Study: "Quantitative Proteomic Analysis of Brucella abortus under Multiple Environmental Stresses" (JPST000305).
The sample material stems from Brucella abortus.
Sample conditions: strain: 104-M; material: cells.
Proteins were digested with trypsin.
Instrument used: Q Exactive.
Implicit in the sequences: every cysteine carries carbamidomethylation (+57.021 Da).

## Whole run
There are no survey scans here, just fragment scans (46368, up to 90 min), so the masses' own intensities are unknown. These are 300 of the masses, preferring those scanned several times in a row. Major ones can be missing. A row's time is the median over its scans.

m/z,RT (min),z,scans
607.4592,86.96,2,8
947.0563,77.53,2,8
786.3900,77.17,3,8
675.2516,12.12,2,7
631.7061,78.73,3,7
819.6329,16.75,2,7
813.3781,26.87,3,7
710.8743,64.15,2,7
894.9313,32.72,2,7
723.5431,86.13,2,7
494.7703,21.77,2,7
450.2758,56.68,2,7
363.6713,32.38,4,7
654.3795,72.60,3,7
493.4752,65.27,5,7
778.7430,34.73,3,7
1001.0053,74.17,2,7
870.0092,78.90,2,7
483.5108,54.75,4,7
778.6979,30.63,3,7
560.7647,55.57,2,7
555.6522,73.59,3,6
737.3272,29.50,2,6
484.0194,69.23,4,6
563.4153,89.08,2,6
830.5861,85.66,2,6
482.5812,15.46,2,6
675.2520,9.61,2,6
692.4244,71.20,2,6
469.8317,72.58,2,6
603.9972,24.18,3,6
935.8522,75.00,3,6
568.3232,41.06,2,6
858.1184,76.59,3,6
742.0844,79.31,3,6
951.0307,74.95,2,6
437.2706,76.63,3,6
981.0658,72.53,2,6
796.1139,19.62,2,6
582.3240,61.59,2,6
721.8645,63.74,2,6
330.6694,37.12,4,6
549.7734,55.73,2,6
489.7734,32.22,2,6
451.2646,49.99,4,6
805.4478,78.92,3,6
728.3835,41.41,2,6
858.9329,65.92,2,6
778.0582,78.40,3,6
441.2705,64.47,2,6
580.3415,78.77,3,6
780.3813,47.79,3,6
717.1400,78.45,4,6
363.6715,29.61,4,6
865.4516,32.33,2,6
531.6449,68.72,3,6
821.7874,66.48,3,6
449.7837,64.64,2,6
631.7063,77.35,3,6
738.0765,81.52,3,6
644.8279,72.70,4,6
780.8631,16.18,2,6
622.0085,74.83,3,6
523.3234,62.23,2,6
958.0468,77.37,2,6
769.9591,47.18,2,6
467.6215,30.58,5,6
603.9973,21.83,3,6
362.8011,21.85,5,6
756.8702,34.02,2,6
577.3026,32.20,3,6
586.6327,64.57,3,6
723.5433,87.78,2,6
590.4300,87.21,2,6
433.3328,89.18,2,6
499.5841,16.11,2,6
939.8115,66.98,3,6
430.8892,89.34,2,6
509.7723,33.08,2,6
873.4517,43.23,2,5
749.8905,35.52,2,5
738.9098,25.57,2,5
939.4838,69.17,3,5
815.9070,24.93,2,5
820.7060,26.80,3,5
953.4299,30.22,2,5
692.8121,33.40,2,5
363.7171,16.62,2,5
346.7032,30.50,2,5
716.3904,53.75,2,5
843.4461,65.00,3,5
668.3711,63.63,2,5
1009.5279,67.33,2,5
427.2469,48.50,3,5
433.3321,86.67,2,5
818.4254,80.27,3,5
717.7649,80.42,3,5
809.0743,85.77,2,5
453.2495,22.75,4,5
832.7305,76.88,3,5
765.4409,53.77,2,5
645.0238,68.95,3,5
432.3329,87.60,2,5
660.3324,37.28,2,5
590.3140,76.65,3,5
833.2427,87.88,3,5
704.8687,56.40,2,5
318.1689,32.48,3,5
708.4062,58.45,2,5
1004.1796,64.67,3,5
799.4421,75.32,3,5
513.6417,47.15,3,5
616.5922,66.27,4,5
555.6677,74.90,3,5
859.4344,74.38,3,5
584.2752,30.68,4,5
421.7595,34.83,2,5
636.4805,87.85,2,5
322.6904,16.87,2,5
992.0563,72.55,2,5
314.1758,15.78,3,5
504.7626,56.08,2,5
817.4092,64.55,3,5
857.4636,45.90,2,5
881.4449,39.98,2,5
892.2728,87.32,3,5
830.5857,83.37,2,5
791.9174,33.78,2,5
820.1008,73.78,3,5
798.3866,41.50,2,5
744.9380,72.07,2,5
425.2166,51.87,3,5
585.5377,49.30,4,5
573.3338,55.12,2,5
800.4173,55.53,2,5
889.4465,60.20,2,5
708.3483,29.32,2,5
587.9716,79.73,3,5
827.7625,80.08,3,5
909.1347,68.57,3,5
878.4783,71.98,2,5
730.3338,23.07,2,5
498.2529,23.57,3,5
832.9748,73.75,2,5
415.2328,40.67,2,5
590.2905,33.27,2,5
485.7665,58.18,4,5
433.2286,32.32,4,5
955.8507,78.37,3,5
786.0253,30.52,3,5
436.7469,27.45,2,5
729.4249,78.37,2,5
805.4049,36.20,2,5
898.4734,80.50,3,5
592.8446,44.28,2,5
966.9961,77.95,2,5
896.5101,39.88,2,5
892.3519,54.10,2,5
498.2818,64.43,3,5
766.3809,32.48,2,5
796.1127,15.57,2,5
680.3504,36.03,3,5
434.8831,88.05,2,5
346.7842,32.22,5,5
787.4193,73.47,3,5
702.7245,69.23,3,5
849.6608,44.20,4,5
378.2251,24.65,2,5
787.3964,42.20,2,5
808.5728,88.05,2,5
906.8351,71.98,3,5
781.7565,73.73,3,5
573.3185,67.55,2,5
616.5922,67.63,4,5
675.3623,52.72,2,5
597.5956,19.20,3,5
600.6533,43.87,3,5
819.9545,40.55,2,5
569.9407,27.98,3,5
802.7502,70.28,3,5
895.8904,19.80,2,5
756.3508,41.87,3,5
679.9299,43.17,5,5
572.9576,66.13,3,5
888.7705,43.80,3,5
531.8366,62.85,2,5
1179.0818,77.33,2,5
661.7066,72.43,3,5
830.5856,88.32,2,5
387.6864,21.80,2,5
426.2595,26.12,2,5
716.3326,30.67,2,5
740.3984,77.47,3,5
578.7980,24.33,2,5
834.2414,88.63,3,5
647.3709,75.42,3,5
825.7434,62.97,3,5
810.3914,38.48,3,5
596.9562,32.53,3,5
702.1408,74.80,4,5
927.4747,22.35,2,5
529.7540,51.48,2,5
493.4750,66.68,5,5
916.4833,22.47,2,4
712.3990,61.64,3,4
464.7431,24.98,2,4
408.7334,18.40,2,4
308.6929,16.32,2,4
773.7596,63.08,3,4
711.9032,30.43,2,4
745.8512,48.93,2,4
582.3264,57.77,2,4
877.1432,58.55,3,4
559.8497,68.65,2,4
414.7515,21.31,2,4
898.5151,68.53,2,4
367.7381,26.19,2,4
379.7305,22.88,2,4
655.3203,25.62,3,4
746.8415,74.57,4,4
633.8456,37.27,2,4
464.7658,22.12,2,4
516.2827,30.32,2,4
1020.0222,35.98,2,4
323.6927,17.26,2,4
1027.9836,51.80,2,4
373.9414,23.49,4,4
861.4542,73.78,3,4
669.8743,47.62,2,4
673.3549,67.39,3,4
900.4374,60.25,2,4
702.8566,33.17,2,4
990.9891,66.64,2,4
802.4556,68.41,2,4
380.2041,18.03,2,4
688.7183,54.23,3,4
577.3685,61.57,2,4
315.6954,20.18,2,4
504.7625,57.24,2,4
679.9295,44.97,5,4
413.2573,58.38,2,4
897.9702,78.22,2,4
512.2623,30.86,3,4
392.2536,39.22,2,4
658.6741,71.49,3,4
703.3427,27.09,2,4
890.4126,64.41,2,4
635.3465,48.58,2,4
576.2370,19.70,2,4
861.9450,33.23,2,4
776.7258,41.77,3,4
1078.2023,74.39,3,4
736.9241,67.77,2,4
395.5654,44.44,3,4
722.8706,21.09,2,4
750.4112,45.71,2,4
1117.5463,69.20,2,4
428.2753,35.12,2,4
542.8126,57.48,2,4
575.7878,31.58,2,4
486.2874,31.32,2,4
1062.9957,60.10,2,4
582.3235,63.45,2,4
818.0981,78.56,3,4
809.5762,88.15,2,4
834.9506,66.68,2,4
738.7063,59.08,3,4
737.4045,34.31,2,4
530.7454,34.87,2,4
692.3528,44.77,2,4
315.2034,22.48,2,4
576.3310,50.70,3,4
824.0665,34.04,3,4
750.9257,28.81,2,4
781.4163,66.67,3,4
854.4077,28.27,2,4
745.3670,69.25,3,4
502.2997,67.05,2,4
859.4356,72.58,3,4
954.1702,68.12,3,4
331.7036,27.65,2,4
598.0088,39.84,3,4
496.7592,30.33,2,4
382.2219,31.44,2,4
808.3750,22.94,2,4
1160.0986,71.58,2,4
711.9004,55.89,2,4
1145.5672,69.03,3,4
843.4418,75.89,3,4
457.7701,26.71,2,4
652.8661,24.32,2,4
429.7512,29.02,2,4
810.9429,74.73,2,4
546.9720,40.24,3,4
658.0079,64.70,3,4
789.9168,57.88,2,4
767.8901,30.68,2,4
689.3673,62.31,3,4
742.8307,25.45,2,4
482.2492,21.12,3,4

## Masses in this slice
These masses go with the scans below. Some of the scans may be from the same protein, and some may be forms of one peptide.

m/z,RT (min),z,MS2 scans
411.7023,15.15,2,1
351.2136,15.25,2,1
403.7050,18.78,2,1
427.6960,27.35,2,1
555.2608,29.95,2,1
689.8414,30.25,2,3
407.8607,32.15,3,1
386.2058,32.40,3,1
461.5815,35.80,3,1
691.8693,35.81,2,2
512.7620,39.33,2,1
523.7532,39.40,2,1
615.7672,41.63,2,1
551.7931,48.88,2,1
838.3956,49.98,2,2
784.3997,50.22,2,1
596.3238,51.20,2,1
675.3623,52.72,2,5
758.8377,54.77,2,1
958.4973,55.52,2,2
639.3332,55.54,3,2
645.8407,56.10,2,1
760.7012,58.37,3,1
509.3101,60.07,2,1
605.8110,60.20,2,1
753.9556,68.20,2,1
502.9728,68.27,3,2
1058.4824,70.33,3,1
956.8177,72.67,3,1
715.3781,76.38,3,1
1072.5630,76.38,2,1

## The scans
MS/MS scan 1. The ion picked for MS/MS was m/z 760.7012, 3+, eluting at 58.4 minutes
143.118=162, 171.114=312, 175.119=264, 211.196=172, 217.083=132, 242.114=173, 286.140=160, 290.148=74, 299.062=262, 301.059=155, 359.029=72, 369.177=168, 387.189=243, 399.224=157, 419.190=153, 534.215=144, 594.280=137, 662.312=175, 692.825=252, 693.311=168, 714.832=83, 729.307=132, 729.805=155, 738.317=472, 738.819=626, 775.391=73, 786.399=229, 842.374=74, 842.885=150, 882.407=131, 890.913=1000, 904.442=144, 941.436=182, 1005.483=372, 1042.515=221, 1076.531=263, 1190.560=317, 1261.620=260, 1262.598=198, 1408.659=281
Best match: IGLDTPGSMFANATEIKDEDR
Confidence: confident
Other candidates: n/a
What each peak is: a2+ (143.118), b2+ (171.114), y1+ (175.119), int DT (217.083), int PGS (242.114), int GLD (286.140), y2+ (290.148), int GLDT (387.189), b4+ (399.224), y3+ (419.190), y4+ (534.215), y5+ (662.312), y6+ (775.391), y15++ (842.374), y16-NH3++ (882.407), y16++ (890.913), y7+ (904.442), y17++ (941.436), y8+ (1005.483), y9+ (1076.531), y10+ (1190.560), y11+ (1261.620), y12+ (1408.659)

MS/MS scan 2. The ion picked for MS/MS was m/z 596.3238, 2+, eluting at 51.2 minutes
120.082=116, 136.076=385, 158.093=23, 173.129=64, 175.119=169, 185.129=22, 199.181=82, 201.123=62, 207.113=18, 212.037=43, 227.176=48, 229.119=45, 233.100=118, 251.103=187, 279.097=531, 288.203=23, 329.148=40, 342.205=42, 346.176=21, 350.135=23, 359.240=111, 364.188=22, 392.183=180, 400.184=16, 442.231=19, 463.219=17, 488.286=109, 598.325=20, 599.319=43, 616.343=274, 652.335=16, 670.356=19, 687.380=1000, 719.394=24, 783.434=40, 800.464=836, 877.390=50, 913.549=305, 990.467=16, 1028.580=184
Best match: YDILAQEALR
Confidence: confident
Other candidates: n/a
What each peak is: Y immonium (136.076), y1-NH3+ (158.093), y1+ (175.119), int LA (185.129), int IL-CO (199.181), int DI-CO (201.123), int IL (227.176), int DI (229.119), a2+ (251.103), b2+ (279.097), y2+ (288.203), int AQE (329.148), int DIL (342.205), y3+ (359.240), a3+ (364.188), b3+ (392.183), int AQEA (400.184), int LAQE (442.231), y4+ (488.286), y5-NH3+ (599.319), y5+ (616.343), y6-NH3+ (670.356), y6+ (687.380), y7-NH3+ (783.434), y7+ (800.464), y8+ (913.549), y9+ (1028.580)

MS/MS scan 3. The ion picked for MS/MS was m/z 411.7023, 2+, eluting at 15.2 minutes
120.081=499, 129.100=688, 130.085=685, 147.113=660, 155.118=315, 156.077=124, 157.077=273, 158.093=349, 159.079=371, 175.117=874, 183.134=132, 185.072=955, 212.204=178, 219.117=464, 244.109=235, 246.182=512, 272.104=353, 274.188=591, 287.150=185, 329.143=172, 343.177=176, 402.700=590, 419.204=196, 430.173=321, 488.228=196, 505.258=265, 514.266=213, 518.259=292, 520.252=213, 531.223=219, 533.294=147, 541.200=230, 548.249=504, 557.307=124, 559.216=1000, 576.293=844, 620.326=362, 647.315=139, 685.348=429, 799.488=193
Best match: M(ox)VAQAMR
Confidence: confident
Other candidates: n/a
What each peak is: y1-NH3+ (158.093), y1+ (175.117), a2+ (219.117), precursor-H2O++ (402.700), y4-NH3+ (488.228), y4+ (505.258), y5+ (576.293)

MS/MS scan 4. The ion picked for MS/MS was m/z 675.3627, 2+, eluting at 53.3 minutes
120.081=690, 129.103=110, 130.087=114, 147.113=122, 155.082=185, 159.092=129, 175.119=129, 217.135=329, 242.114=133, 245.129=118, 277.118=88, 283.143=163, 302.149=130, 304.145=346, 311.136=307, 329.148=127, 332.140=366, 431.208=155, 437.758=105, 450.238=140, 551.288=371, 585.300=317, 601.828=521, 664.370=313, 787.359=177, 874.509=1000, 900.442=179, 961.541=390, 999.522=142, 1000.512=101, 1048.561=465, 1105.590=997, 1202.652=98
Best match: FPGSSPILTTAMK
Confidence: confident
Other candidates: n/a
What each peak is: F immonium (120.081), y1-H2O+ (129.103), y1-NH3+ (130.087), y1+ (147.113), int PG (155.082), a2+ (217.135), int PGS (242.114), b2+ (245.129), b3+ (302.149), int PGSS (329.148), y8++ (437.758), y4+ (450.238), y5+ (551.288), y12++ (601.828), y6+ (664.370), y8+ (874.509), y9+ (961.541), y11+ (1105.590), y12+ (1202.652)

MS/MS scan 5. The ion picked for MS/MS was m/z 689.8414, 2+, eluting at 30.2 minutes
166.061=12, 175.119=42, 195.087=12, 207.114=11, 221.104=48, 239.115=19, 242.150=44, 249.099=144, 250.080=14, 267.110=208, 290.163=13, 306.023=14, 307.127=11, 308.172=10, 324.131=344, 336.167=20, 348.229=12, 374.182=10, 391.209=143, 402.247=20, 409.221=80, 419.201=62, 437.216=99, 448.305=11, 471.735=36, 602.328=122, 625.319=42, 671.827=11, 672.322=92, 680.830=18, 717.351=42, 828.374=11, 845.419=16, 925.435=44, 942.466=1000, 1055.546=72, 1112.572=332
Best match: EHGLPQDAENLR
Confidence: confident
Other candidates: n/a
What each peak is: y1+ (175.119), int HG (195.087), a2+ (239.115), b2-H2O+ (249.099), b2+ (267.110), int HGL (308.172), b3+ (324.131), y3+ (402.247), a4+ (409.221), b4-H2O+ (419.201), b4+ (437.216), y8++ (471.735), y5+ (602.328), y11++ (625.319), precursor-H2O++ (680.830), y6+ (717.351), y7+ (845.419), y8-NH3+ (925.435), y8+ (942.466), y9+ (1055.546), y10+ (1112.572)

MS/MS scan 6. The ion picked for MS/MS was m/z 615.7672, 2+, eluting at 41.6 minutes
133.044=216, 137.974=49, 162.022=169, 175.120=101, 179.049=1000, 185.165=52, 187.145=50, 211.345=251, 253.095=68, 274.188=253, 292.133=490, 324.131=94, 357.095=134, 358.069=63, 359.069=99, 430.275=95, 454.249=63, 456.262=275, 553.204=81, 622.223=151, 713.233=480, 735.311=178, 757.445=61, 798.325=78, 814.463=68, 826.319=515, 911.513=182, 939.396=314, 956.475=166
Best match: DHADNCIIIC
Confidence: confident
Other candidates: n/a
What each peak is: C(cam) immonium (133.044), y1+ (179.049), b2+ (253.095), y2+ (292.133), b3+ (324.131), b5+ (553.204), b6+ (713.233), a7+ (798.325), b7+ (826.319), b8+ (939.396)

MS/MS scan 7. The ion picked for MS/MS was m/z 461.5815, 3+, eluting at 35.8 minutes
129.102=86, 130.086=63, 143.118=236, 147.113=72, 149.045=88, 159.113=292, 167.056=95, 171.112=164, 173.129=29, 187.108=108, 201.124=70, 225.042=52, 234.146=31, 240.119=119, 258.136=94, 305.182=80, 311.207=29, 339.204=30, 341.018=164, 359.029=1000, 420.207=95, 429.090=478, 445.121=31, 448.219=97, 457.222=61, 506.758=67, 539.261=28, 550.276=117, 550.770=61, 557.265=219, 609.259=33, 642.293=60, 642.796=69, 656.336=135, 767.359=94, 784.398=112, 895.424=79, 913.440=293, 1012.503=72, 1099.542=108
Best match: LGLSVEQVHDASK
Confidence: confident
Other candidates: n/a
What each peak is: y1-H2O+ (129.102), y1-NH3+ (130.086), a2+ (143.118), y1+ (147.113), int SV-CO (159.113), b2+ (171.112), int LS-CO (173.129), int SV (187.108), int LS (201.124), y2+ (234.146), y3+ (305.182), y4+ (420.207), y8-H2O++ (448.219), y8++ (457.222), y9++ (506.758), y5-H2O+ (539.261), y10++ (550.276), y5+ (557.265), y6+ (656.336), y7-NH3+ (767.359), y7+ (784.398), y8-H2O+ (895.424), y8+ (913.440), y9+ (1012.503), y10+ (1099.542)

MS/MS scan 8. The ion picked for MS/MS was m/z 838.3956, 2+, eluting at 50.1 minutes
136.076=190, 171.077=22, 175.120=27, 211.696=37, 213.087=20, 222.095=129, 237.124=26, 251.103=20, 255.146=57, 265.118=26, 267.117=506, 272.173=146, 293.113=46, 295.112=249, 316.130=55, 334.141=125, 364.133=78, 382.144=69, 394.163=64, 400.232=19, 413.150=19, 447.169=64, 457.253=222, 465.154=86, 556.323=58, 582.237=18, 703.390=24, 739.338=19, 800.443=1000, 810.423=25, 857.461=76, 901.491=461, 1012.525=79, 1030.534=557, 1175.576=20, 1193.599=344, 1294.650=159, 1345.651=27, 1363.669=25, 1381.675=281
Best match: MYSTYETPFVGQPR
Confidence: confident
Other candidates: n/a
What each peak is: Y immonium (136.076), y1+ (175.120), int TY-CO (237.124), int YS (251.103), y2-NH3+ (255.146), int TY (265.118), a2+ (267.117), y2+ (272.173), int YE (293.113), b2+ (295.112), b3-H2O+ (364.133), b3+ (382.144), int TYE (394.163), y3+ (400.232), y4+ (457.253), y5+ (556.323), y6+ (703.390), y7+ (800.443), y8+ (901.491), y9-H2O+ (1012.525), y9+ (1030.534), y10+ (1193.599), y11+ (1294.650), y12-H2O+ (1363.669), y12+ (1381.675)

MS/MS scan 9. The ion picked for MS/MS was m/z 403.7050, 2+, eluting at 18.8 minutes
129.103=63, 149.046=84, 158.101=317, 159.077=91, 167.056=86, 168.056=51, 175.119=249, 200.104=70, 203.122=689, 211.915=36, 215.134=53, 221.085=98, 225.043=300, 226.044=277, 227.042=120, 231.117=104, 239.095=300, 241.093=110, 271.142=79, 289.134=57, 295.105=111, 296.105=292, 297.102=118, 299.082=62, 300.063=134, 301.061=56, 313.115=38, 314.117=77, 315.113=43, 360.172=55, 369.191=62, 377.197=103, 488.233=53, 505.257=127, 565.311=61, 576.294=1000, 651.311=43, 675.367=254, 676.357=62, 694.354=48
Against scan 3, this peptide measures about 15.99 Da lighter. The peaks in common include that scan's y1+, y4+ and y5+.
Best match: MVAQAMR
Confidence: confident
Other candidates: n/a
What each peak is: y1+ (175.119), int AQ (200.104), a2+ (203.122), b2+ (231.117), int AQA (271.142), y2-NH3+ (289.134), y3-NH3+ (360.172), y3+ (377.197), y4-NH3+ (488.233), y4+ (505.257), y5+ (576.294), y6+ (675.367)

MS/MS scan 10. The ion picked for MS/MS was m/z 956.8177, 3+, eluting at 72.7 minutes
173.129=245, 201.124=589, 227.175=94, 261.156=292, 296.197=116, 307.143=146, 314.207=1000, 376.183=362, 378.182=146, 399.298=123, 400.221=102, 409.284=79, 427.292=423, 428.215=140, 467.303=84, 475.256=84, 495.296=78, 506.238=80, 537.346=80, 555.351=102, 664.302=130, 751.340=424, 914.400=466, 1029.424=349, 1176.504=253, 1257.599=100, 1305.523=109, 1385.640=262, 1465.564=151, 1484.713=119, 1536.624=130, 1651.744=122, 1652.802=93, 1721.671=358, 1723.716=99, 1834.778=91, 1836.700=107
Best match: SILIIGAGPIVIGQACEFDYSGTQACK
Confidence: confident
Other candidates: n/a
What each peak is: a2+ (173.129), b2+ (201.124), int IL (227.175), b3-H2O+ (296.197), y2+ (307.143), b3+ (314.207), y3+ (378.182), a4+ (399.298), b4-H2O+ (409.284), b4+ (427.292), y4+ (506.238), y6+ (664.302), y7+ (751.340), y8+ (914.400), y9+ (1029.424), y10+ (1176.504), y11+ (1305.523), y12+ (1465.564), y13+ (1536.624), y15+ (1721.671), y16+ (1834.778)

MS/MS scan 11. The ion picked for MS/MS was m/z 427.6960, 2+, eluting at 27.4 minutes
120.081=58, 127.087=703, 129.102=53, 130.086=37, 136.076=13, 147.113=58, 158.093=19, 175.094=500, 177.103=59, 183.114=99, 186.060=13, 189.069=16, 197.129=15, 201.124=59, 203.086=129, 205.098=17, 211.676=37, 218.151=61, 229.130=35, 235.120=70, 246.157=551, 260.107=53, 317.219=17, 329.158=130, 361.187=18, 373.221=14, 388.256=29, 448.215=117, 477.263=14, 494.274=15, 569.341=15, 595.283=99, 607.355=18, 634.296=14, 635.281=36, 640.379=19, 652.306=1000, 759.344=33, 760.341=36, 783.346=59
Best match: AMGFSDAR
Confidence: confident
Other candidates: n/a
What each peak is: F immonium (120.081), y1-NH3+ (158.093), int GF-CO (177.103), int MG (189.069), b2+ (203.086), int GF (205.098), y2-NH3+ (229.130), y2+ (246.157), b3+ (260.107), y3+ (361.187), y4+ (448.215), y5+ (595.283), y6-H2O+ (634.296), y6-NH3+ (635.281), y6+ (652.306), y7+ (783.346)

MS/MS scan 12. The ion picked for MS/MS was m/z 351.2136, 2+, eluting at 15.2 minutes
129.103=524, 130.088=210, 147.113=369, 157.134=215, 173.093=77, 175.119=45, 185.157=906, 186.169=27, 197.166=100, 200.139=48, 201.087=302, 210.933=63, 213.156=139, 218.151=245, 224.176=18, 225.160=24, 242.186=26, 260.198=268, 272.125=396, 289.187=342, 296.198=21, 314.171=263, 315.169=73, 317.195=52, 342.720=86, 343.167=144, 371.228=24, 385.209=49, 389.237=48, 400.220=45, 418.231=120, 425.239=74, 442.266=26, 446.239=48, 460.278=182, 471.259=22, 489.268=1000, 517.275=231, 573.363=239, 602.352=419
Best match: VLAEAAK
Confidence: confident
Other candidates: n/a
What each peak is: y1-H2O+ (129.103), y1-NH3+ (130.088), y1+ (147.113), y2-H2O+ (200.139), y2+ (218.151), int AEA (272.125), y3+ (289.187), int LAE (314.171), int LAEA (385.209), y4-H2O+ (400.220), y4+ (418.231), y5-H2O+ (471.259), y5+ (489.268), y6+ (602.352)

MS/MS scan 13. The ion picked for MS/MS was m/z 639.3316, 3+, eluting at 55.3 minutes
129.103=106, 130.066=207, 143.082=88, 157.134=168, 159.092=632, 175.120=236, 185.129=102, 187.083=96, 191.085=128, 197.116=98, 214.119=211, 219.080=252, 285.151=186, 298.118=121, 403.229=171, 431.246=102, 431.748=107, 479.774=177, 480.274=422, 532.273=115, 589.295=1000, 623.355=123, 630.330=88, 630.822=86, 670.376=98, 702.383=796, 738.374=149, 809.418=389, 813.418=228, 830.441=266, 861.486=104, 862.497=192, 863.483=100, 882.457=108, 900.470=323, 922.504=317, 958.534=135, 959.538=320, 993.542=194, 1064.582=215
Best match: ALDKLETEWQLGEVER
Confidence: confident
Other candidates: n/a
What each peak is: a2+ (157.134), W immonium (159.092), y1+ (175.120), b2+ (185.129), y3+ (403.229), y4+ (532.273), y5+ (589.295), b6+ (670.376), y6+ (702.383), y7-NH3+ (813.418), y7+ (830.441), b8-H2O+ (882.457), b8+ (900.470)
Likely also present: VNAALADLTFSR, charge 2, m/z 639.35; its peaks: b2+ (214.119), y5+ (623.355), y7+ (809.418), y8+ (922.504), y9+ (993.542), y10+ (1064.582)

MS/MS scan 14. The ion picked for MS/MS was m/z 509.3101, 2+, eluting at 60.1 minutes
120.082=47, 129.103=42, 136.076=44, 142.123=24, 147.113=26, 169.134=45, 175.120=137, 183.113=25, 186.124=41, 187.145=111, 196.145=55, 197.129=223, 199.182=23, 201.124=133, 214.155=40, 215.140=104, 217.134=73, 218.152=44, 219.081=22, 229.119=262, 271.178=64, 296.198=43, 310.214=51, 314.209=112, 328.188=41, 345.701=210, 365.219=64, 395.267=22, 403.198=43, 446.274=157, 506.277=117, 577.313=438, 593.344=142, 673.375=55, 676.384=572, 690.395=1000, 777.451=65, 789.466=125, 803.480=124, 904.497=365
Best match: LTIPFSAIR
Confidence: confident
Other candidates: n/a
What each peak is: F immonium (120.082), y1+ (175.120), a2+ (187.145), b2-H2O+ (197.129), b2+ (215.140), y2-NH3+ (271.178), b3-H2O+ (310.214), y6++ (345.701), int PFSA (403.198), y4+ (446.274), y5+ (593.344), y6-NH3+ (673.375), y6+ (690.395), y7+ (803.480)

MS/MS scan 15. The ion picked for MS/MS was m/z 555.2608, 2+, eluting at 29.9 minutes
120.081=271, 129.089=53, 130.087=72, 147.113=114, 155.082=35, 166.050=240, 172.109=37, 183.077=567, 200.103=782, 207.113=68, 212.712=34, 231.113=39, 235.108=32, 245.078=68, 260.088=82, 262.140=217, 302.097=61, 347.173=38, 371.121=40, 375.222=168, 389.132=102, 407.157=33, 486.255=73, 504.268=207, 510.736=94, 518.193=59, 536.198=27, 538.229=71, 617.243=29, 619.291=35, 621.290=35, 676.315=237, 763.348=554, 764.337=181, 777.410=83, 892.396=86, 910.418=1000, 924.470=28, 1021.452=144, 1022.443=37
Best match: AQFSGDELDK
Confidence: confident
Other candidates: n/a
What each peak is: F immonium (120.081), y1-NH3+ (130.087), y1+ (147.113), a2+ (172.109), b2-NH3+ (183.077), b2+ (200.103), int FS-CO (207.113), int FS (235.108), int DE (245.078), int SGD (260.088), y2+ (262.140), int GDE (302.097), b3+ (347.173), y3+ (375.222), int SGDE (389.132), int FSGD (407.157), y4-H2O+ (486.255), y4+ (504.268), y9-H2O++ (510.736), y5+ (619.291), y6+ (676.315), y7+ (763.348), y8+ (910.418), y9-NH3+ (1021.452)

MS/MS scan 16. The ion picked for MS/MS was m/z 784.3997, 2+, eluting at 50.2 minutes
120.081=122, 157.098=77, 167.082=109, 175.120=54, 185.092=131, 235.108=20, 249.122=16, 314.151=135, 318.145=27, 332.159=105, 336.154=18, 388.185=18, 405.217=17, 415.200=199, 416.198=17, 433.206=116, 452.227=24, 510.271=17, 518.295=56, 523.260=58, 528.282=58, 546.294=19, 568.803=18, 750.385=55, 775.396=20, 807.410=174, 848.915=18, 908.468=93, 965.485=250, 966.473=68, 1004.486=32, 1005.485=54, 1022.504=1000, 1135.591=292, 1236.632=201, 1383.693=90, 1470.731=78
Best match: PSFTLGGTGGGIAYNR
Confidence: confident
Other candidates: n/a
What each peak is: F immonium (120.081), a2+ (157.098), b2-H2O+ (167.082), y1+ (175.120), b2+ (185.092), int SF (235.108), int FT (249.122), b3-H2O+ (314.151), int SFT-H2O (318.145), b3+ (332.159), int SFT (336.154), a4+ (405.217), b4-H2O+ (415.200), b4+ (433.206), y3+ (452.227), a5+ (518.295), y4+ (523.260), b5-H2O+ (528.282), b5+ (546.294), y7+ (750.385), precursor-H2O++ (775.396), y8+ (807.410), y9+ (908.468), y10+ (965.485), y11-H2O+ (1004.486), y11-NH3+ (1005.485), y11+ (1022.504), y12+ (1135.591), y13+ (1236.632), y14+ (1383.693), y15+ (1470.731)

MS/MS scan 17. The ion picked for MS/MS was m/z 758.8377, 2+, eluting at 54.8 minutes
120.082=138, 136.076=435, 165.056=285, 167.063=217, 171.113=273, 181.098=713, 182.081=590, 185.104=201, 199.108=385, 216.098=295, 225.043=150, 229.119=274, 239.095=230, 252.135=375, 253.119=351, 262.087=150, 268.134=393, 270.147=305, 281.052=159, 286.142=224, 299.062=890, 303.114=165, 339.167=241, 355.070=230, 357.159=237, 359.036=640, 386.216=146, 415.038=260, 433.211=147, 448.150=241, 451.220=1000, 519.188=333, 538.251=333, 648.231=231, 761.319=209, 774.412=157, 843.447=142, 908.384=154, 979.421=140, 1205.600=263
Best match: IDTCAAEFASPTAY
Confidence: confident
Other candidates: n/a
What each peak is: F immonium (120.082), Y immonium (136.076), y1+ (182.081), b2+ (229.119), int PTA-H2O (252.135), y2+ (253.119), int PTA (270.147), int SPT (286.142), int CAA (303.114), y4-H2O+ (433.211), int DTCA (448.150), y4+ (451.220), y5+ (538.251), b7+ (761.319), b8+ (908.384), b9+ (979.421)

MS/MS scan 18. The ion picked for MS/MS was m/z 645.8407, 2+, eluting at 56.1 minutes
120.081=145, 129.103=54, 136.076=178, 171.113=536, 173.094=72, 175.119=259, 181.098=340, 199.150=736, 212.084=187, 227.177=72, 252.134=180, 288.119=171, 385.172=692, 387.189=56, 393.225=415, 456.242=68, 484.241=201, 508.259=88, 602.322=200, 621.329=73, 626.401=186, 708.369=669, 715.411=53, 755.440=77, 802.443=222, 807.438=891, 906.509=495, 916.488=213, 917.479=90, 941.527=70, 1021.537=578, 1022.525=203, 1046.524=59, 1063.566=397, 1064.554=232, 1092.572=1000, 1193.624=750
Best match: PTADVVSLDAFR
Confidence: confident
Other candidates: n/a
What each peak is: F immonium (120.081), a2+ (171.113), int TA (173.094), y1+ (175.119), b2-H2O+ (181.098), b3-H2O+ (252.134), int TAD (288.119), b4+ (385.172), int TADV (387.189), y3+ (393.225), b5+ (484.241), y4+ (508.259), y5+ (621.329), y6+ (708.369), y7+ (807.438), y8+ (906.509), y9+ (1021.537), y10+ (1092.572), y11+ (1193.624)

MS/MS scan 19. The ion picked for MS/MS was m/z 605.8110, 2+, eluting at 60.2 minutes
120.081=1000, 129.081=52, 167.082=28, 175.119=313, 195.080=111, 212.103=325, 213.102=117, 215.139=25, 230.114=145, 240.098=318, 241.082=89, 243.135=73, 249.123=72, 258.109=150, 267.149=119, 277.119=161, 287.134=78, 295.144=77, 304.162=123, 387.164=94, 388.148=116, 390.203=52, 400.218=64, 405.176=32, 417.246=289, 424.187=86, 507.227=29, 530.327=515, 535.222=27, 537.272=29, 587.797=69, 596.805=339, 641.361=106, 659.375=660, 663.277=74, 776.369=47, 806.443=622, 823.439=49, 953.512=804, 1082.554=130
Best match: QEFFEIIER
Confidence: confident
Other candidates: n/a
What each peak is: F immonium (120.081), y1+ (175.119), int EI-CO (215.139), a2+ (230.114), b2-H2O+ (240.098), b2-NH3+ (241.082), int EI (243.135), int EF-CO (249.123), b2+ (258.109), int FF-CO (267.149), int EF (277.119), y2-NH3+ (287.134), int FF (295.144), y2+ (304.162), b3-H2O+ (387.164), b3-NH3+ (388.148), int FEI (390.203), y3-NH3+ (400.218), b3+ (405.176), y3+ (417.246), int EFF (424.187), y4+ (530.327), b4-NH3+ (535.222), int FFEI (537.272), precursor-H2O++ (596.805), y5-H2O+ (641.361), y5+ (659.375), b5-H2O+ (663.277), b6-H2O+ (776.369), y6+ (806.443), y7+ (953.512), y8+ (1082.554)

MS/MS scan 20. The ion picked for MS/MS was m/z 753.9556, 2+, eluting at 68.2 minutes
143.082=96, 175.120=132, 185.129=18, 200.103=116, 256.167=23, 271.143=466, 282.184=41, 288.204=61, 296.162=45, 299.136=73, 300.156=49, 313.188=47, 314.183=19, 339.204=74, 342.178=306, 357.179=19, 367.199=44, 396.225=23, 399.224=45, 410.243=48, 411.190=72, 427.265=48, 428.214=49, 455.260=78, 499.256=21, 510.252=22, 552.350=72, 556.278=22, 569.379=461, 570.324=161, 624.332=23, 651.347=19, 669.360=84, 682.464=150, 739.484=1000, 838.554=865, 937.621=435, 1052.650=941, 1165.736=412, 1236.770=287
Best match: AAQALDVVGLPAIIR
Confidence: confident
Other candidates: n/a
What each peak is: b2+ (143.082), y1+ (175.120), int AL (185.129), int AQ (200.103), int VVG (256.167), b3+ (271.143), int LPA (282.184), y2+ (288.204), int ALD (300.156), int QAL (313.188), a4+ (314.183), int GLPA (339.204), b4+ (342.178), int ALDV (399.224), a5+ (427.265), int QALD (428.214), b5+ (455.260), y5-NH3+ (552.350), y5+ (569.379), b7-H2O+ (651.347), b7+ (669.360), y6+ (682.464), y7+ (739.484), y8+ (838.554), y9+ (937.621), y10+ (1052.650), y11+ (1165.736), y12+ (1236.770)

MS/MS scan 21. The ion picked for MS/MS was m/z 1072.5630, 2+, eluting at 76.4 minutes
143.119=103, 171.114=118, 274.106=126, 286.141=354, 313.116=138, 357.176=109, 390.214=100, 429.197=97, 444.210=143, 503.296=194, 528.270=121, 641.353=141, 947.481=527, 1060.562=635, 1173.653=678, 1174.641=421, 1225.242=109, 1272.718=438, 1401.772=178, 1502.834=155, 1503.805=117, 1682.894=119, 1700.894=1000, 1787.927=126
Best match: GLDASPTTEVLIEESVLGWK
Confidence: confident
Other candidates: n/a
What each peak is: a2+ (143.119), b2+ (171.114), b3+ (286.141), b4+ (357.176), y3+ (390.214), int PTTE (429.197), b5+ (444.210), y4+ (503.296), int PTTEV (528.270), int PTTEVL (641.353), y8+ (947.481), y9+ (1060.562), y10+ (1173.653), y11+ (1272.718), y12+ (1401.772), y13+ (1502.834), y15-H2O+ (1682.894), y15+ (1700.894), y16+ (1787.927)

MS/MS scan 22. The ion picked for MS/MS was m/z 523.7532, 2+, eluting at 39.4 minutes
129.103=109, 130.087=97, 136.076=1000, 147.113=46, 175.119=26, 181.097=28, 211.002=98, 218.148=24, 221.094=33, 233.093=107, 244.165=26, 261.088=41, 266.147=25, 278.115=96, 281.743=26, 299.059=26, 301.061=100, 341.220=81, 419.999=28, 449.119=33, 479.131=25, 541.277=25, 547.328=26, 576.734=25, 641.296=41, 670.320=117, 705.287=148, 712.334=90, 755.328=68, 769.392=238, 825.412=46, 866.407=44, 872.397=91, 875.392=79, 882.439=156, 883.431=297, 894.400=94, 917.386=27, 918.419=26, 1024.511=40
Best match: YNVEMIGAK and a sodium ion in place of a proton (+21.982 Da), position not fixed by the fragments
Confidence: fairly confident
Other candidates: n/a
What each peak is: y1-H2O+ (129.103), y1-NH3+ (130.087), Y immonium (136.076), y1+ (147.113), y2+ (218.148), b2-NH3+ (261.088), b2+ (278.115), y6+ (670.320), y7+ (769.392), y8-NH3+ (866.407), y8+ (883.431)

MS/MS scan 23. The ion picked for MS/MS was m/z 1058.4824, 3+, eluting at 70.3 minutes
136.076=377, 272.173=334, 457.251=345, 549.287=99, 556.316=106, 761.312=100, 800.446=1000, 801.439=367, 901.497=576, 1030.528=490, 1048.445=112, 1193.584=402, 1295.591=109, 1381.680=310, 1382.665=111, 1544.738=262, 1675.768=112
Relative to scan 8, the neutral mass is about 1497.65 Da heavier. The peaks in common include that scan's y2+, y4+, y5+, y7+, y8+, y9+, y10+ and y12+.
Best match: IDTCAAEFASPTAYMYSTYETPFVGQPR
Confidence: fairly confident
Other candidates: n/a
What each peak is: Y immonium (136.076), y2+ (272.173), y4+ (457.251), y5+ (556.316), b7+ (761.312), y7+ (800.446), y8+ (901.497), y9+ (1030.528), b10-H2O+ (1048.445), y10+ (1193.584), y12+ (1381.680), y13+ (1544.738), y14+ (1675.768)

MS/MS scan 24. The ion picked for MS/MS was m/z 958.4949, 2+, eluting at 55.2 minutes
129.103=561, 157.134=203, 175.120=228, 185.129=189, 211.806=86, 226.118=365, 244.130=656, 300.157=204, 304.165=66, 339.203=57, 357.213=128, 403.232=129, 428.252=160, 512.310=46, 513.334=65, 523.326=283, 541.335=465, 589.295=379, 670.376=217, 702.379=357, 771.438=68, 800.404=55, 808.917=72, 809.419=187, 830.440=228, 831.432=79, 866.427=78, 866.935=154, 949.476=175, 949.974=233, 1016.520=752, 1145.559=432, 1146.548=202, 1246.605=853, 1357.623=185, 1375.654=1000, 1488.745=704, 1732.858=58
The same neutral mass as scan 13, in a different charge state and at about the same time. The peaks in common include that scan's b2+, b6+, y1+, y3+, y5+, y6+ and y7+.
Best match: ALDKLETEWQLGEVER
Confidence: confident
Other candidates: n/a
What each peak is: a2+ (157.134), y1+ (175.120), b2+ (185.129), int DK (244.130), b3+ (300.157), y2+ (304.165), int LDK (357.213), y3+ (403.232), b4+ (428.252), b5-H2O+ (523.326), b5+ (541.335), y5+ (589.295), b6+ (670.376), y6+ (702.379), b7+ (771.438), y13-NH3++ (800.404), y13++ (808.917), y7+ (830.440), y14++ (866.427), y14++ 13C (866.935), precursor-H2O++ (949.476), precursor-NH3++ (949.974), y8+ (1016.520), y9+ (1145.559), y10+ (1246.605), y11+ (1375.654), y12+ (1488.745)

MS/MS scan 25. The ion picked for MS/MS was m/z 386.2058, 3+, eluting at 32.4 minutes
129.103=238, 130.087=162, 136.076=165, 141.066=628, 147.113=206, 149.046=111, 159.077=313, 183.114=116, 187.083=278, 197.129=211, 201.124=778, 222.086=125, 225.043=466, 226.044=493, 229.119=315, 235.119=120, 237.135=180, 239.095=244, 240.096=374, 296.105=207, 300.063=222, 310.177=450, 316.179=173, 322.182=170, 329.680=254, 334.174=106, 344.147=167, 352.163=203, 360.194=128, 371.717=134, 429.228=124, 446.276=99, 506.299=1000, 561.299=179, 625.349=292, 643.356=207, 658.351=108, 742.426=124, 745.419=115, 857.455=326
Best match: ADLDVHPVYK
Confidence: confident
Other candidates: n/a
What each peak is: y1-H2O+ (129.103), y1-NH3+ (130.087), Y immonium (136.076), y1+ (147.113), a2+ (159.077), y2+ (310.177), y5++ (322.182), int DLD (344.147), int DVH (352.163), int PVY (360.194), y6++ (371.717), y7++ (429.228), y4+ (506.299), y5+ (643.356), y6+ (742.426), y7+ (857.455)

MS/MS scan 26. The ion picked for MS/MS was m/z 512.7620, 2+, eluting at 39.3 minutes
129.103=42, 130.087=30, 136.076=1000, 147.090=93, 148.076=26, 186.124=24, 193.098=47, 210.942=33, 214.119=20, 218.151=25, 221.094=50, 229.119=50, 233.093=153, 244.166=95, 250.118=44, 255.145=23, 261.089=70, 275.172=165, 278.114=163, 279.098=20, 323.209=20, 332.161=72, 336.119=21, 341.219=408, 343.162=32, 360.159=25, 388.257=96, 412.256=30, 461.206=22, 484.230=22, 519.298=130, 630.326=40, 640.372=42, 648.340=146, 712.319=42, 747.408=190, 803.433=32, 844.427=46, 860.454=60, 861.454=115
Compared with scan 22, the neutral mass is about 21.98 Da lighter. The peaks in common include scan 22's b2+ and y2+. Moved by the same mass: scan 22's y6+ to 648.340, y7+ to 747.408, y8+ to 861.454.
Best match: YNVEMIGAK
Confidence: confident
Other candidates: n/a
What each peak is: y1-H2O+ (129.103), y1-NH3+ (130.087), Y immonium (136.076), int NV-CO (186.124), int NV (214.119), y2+ (218.151), int VE (229.119), a2+ (250.118), b2-NH3+ (261.089), y3+ (275.172), b2+ (278.114), int NVE (343.162), b3-NH3+ (360.159), y4+ (388.257), y5+ (519.298), y6-H2O+ (630.326), y6+ (648.340), y7+ (747.408), y8-NH3+ (844.427), y8+ (861.454)
Likely also present: YGYDLAPPK, charge 2, m/z 512.26; its peaks: b2+ (221.094), y2+ (244.166), y3+ (341.219), y4+ (412.256), y6+ (640.372), y7+ (803.433), y8+ (860.454)

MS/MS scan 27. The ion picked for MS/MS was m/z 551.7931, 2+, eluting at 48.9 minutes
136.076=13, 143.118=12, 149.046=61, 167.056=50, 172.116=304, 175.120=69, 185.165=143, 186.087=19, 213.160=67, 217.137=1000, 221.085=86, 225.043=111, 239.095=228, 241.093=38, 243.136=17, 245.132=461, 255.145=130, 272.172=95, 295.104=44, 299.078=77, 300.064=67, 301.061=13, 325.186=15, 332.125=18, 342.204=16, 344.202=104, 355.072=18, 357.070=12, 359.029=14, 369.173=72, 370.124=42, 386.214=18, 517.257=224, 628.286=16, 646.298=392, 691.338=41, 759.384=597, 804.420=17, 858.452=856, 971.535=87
Best match: MIVIEMNPR
Confidence: confident
Other candidates: n/a
What each peak is: y1+ (175.120), int IV-CO (185.165), int IV (213.160), a2+ (217.137), int IE (243.136), b2+ (245.132), y2-NH3+ (255.145), y2+ (272.172), int VIE (342.204), b3+ (344.202), y3+ (386.214), y4+ (517.257), y5-H2O+ (628.286), y5+ (646.298), y6+ (759.384), y7+ (858.452), y8+ (971.535)

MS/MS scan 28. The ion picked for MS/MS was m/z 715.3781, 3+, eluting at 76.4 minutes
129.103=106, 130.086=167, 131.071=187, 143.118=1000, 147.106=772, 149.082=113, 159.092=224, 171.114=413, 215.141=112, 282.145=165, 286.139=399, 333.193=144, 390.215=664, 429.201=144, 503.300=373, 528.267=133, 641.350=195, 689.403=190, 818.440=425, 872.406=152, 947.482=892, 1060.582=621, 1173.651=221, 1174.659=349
The same neutral mass as scan 21, at another charge and at about the same time. The peaks in common include that scan's b2+, b3+, y3+, y4+, y8+, y9+ and y10+.
Best match: GLDASPTTEVLIEESVLGWK
Confidence: confident
Other candidates: n/a
What each peak is: y1-H2O+ (129.103), y1-NH3+ (130.086), a2+ (143.118), W immonium (159.092), b2+ (171.114), b3+ (286.139), y2+ (333.193), y3+ (390.215), int PTTE (429.201), y4+ (503.300), int PTTEV (528.267), int PTTEVL (641.350), y6+ (689.403), y7+ (818.440), b9+ (872.406), y8+ (947.482), y9+ (1060.582), y10+ (1173.651)

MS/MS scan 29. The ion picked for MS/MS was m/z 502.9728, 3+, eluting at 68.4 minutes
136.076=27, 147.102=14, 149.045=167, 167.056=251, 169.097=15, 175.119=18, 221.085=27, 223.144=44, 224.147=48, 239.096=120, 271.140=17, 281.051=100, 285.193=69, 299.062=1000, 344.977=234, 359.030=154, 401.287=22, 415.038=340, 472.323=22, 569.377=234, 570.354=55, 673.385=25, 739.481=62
The same neutral mass as scan 20, at another charge and at about the same time. Recurring here: that scan's b3+, y1+, y5+ and y7+.
Best match: AAQALDVVGLPAIIR
Confidence: fairly confident
Other candidates: n/a
What each peak is: y1+ (175.119), b3+ (271.140), y5++ (285.193), y3+ (401.287), y4+ (472.323), y5+ (569.377), y7+ (739.481)

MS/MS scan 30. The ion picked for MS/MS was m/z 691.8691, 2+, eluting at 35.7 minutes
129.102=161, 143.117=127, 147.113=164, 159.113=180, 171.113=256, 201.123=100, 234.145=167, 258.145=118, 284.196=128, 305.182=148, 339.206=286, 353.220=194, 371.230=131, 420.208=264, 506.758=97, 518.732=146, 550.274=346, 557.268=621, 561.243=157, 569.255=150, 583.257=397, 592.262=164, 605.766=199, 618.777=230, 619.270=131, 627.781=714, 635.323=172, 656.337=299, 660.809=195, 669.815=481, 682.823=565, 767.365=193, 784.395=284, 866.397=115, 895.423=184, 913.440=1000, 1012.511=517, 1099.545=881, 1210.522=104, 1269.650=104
Same neutral mass as scan 7, at another charge and at about the same time. Shared peaks include scan 7's y5+, y6+, y7+, y8+, y9+, y9++, y10+ and y10++.
Best match: LGLSVEQVHDASK
Confidence: confident
Other candidates: n/a
What each peak is: y1-H2O+ (129.102), a2+ (143.117), y1+ (147.113), b2+ (171.113), int LS (201.123), y2+ (234.145), int GLS (258.145), b3+ (284.196), y3+ (305.182), b4-H2O+ (353.220), b4+ (371.230), y4+ (420.208), y9++ (506.758), y10++ (550.274), y5+ (557.268), y12++ (635.323), y6+ (656.337), y7-NH3+ (767.365), y7+ (784.395), y8-H2O+ (895.423), y8+ (913.440), y9+ (1012.511), y10+ (1099.545), y12+ (1269.650)

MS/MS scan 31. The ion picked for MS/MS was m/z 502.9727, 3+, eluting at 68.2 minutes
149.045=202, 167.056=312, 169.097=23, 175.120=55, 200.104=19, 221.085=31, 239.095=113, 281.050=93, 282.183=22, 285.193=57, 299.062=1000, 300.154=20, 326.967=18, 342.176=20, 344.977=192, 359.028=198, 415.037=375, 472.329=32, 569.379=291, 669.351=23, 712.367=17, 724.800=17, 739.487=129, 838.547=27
Same precursor as scan 29 and at about the same time. Shared peaks include that scan's y1+, y4+, y5+, y5++ and y7+.
Best match: AAQALDVVGLPAIIR
Confidence: fairly confident
Other candidates: n/a
What each peak is: y1+ (175.120), y5++ (285.193), b4+ (342.176), y4+ (472.329), y5+ (569.379), b7+ (669.351), y7+ (739.487), y8+ (838.547)

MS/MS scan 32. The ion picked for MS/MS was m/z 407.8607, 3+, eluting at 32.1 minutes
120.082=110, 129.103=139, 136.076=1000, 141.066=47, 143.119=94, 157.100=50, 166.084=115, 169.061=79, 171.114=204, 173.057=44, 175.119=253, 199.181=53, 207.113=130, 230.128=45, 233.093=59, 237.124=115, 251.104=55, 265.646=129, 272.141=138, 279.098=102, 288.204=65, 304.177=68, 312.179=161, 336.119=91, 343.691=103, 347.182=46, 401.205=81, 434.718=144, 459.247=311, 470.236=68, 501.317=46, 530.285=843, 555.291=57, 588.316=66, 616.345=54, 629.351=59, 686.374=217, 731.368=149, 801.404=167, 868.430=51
Best match: unidentified

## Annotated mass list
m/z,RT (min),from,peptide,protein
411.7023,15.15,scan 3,M(ox)VAQAMR,carB
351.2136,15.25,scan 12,VLAEAAK,Stringent starvation protein B (Q57CA5)
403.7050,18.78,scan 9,MVAQAMR,carB
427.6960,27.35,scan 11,AMGFSDAR,carB
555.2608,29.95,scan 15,AQFSGDELDK,carB
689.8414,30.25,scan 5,EHGLPQDAENLR,carB
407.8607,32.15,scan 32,not assigned,-
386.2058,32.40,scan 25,ADLDVHPVYK,carB
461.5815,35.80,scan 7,LGLSVEQVHDASK,carB
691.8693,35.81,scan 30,LGLSVEQVHDASK,carB
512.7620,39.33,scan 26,YNVEMIGAK,carB
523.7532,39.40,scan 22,"YNVEMIGAK, carrying a sodium ion in place of a proton (+21.982 Da) at an undetermined site",carB
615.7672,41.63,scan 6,DHADNCIIIC,carB
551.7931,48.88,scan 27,MIVIEMNPR,carB
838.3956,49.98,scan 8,MYSTYETPFVGQPR,carB
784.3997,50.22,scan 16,PSFTLGGTGGGIAYNR,carB
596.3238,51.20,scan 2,YDILAQEALR,Stringent starvation protein B (Q57CA5)
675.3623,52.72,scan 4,FPGSSPILTTAMK,carB
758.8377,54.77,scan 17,IDTCAAEFASPTAY,carB
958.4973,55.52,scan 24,ALDKLETEWQLGEVER,carB
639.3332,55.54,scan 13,ALDKLETEWQLGEVER,carB
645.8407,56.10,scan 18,PTADVVSLDAFR,Stringent starvation protein B (Q57CA5)
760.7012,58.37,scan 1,IGLDTPGSMFANATEIKDEDR,carB
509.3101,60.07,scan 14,LTIPFSAIR,Stringent starvation protein B (Q57CA5)
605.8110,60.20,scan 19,QEFFEIIER,carB
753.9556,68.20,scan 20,AAQALDVVGLPAIIR,carB
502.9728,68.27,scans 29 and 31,AAQALDVVGLPAIIR,carB
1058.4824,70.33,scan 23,IDTCAAEFASPTAYMYSTYETPFVGQPR,carB
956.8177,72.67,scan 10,SILIIGAGPIVIGQACEFDYSGTQACK,carB
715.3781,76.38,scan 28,GLDASPTTEVLIEESVLGWK,carB
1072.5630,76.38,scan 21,GLDASPTTEVLIEESVLGWK,carB

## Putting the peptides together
- Scans 1, 3, 4, 5, 6, 7, 8, 9, 10, 11, 13, 15, 16, 17, 19, 20, 21, 22, 23, 24, 25, 26, 27, 28, 29, 30 and 31: 20 peptides of Carbamoyl phosphate synthase large chain (carB, Q57C24). These scans cover residues 9-35, 111-119, 139-159, 171-196, 208-267, 276-285, 348-356, 420-432, 493-512, 533-544, 548-555, 572-581 and 583-610 of its 1162 residues.
- Scans 2, 12, 14 and 18: 4 peptides of Stringent starvation protein B (BruAb1_1399, Q57CA5). These scans cover residues 8-17, 23-29, 94-102 and 176-187 of its 189 residues.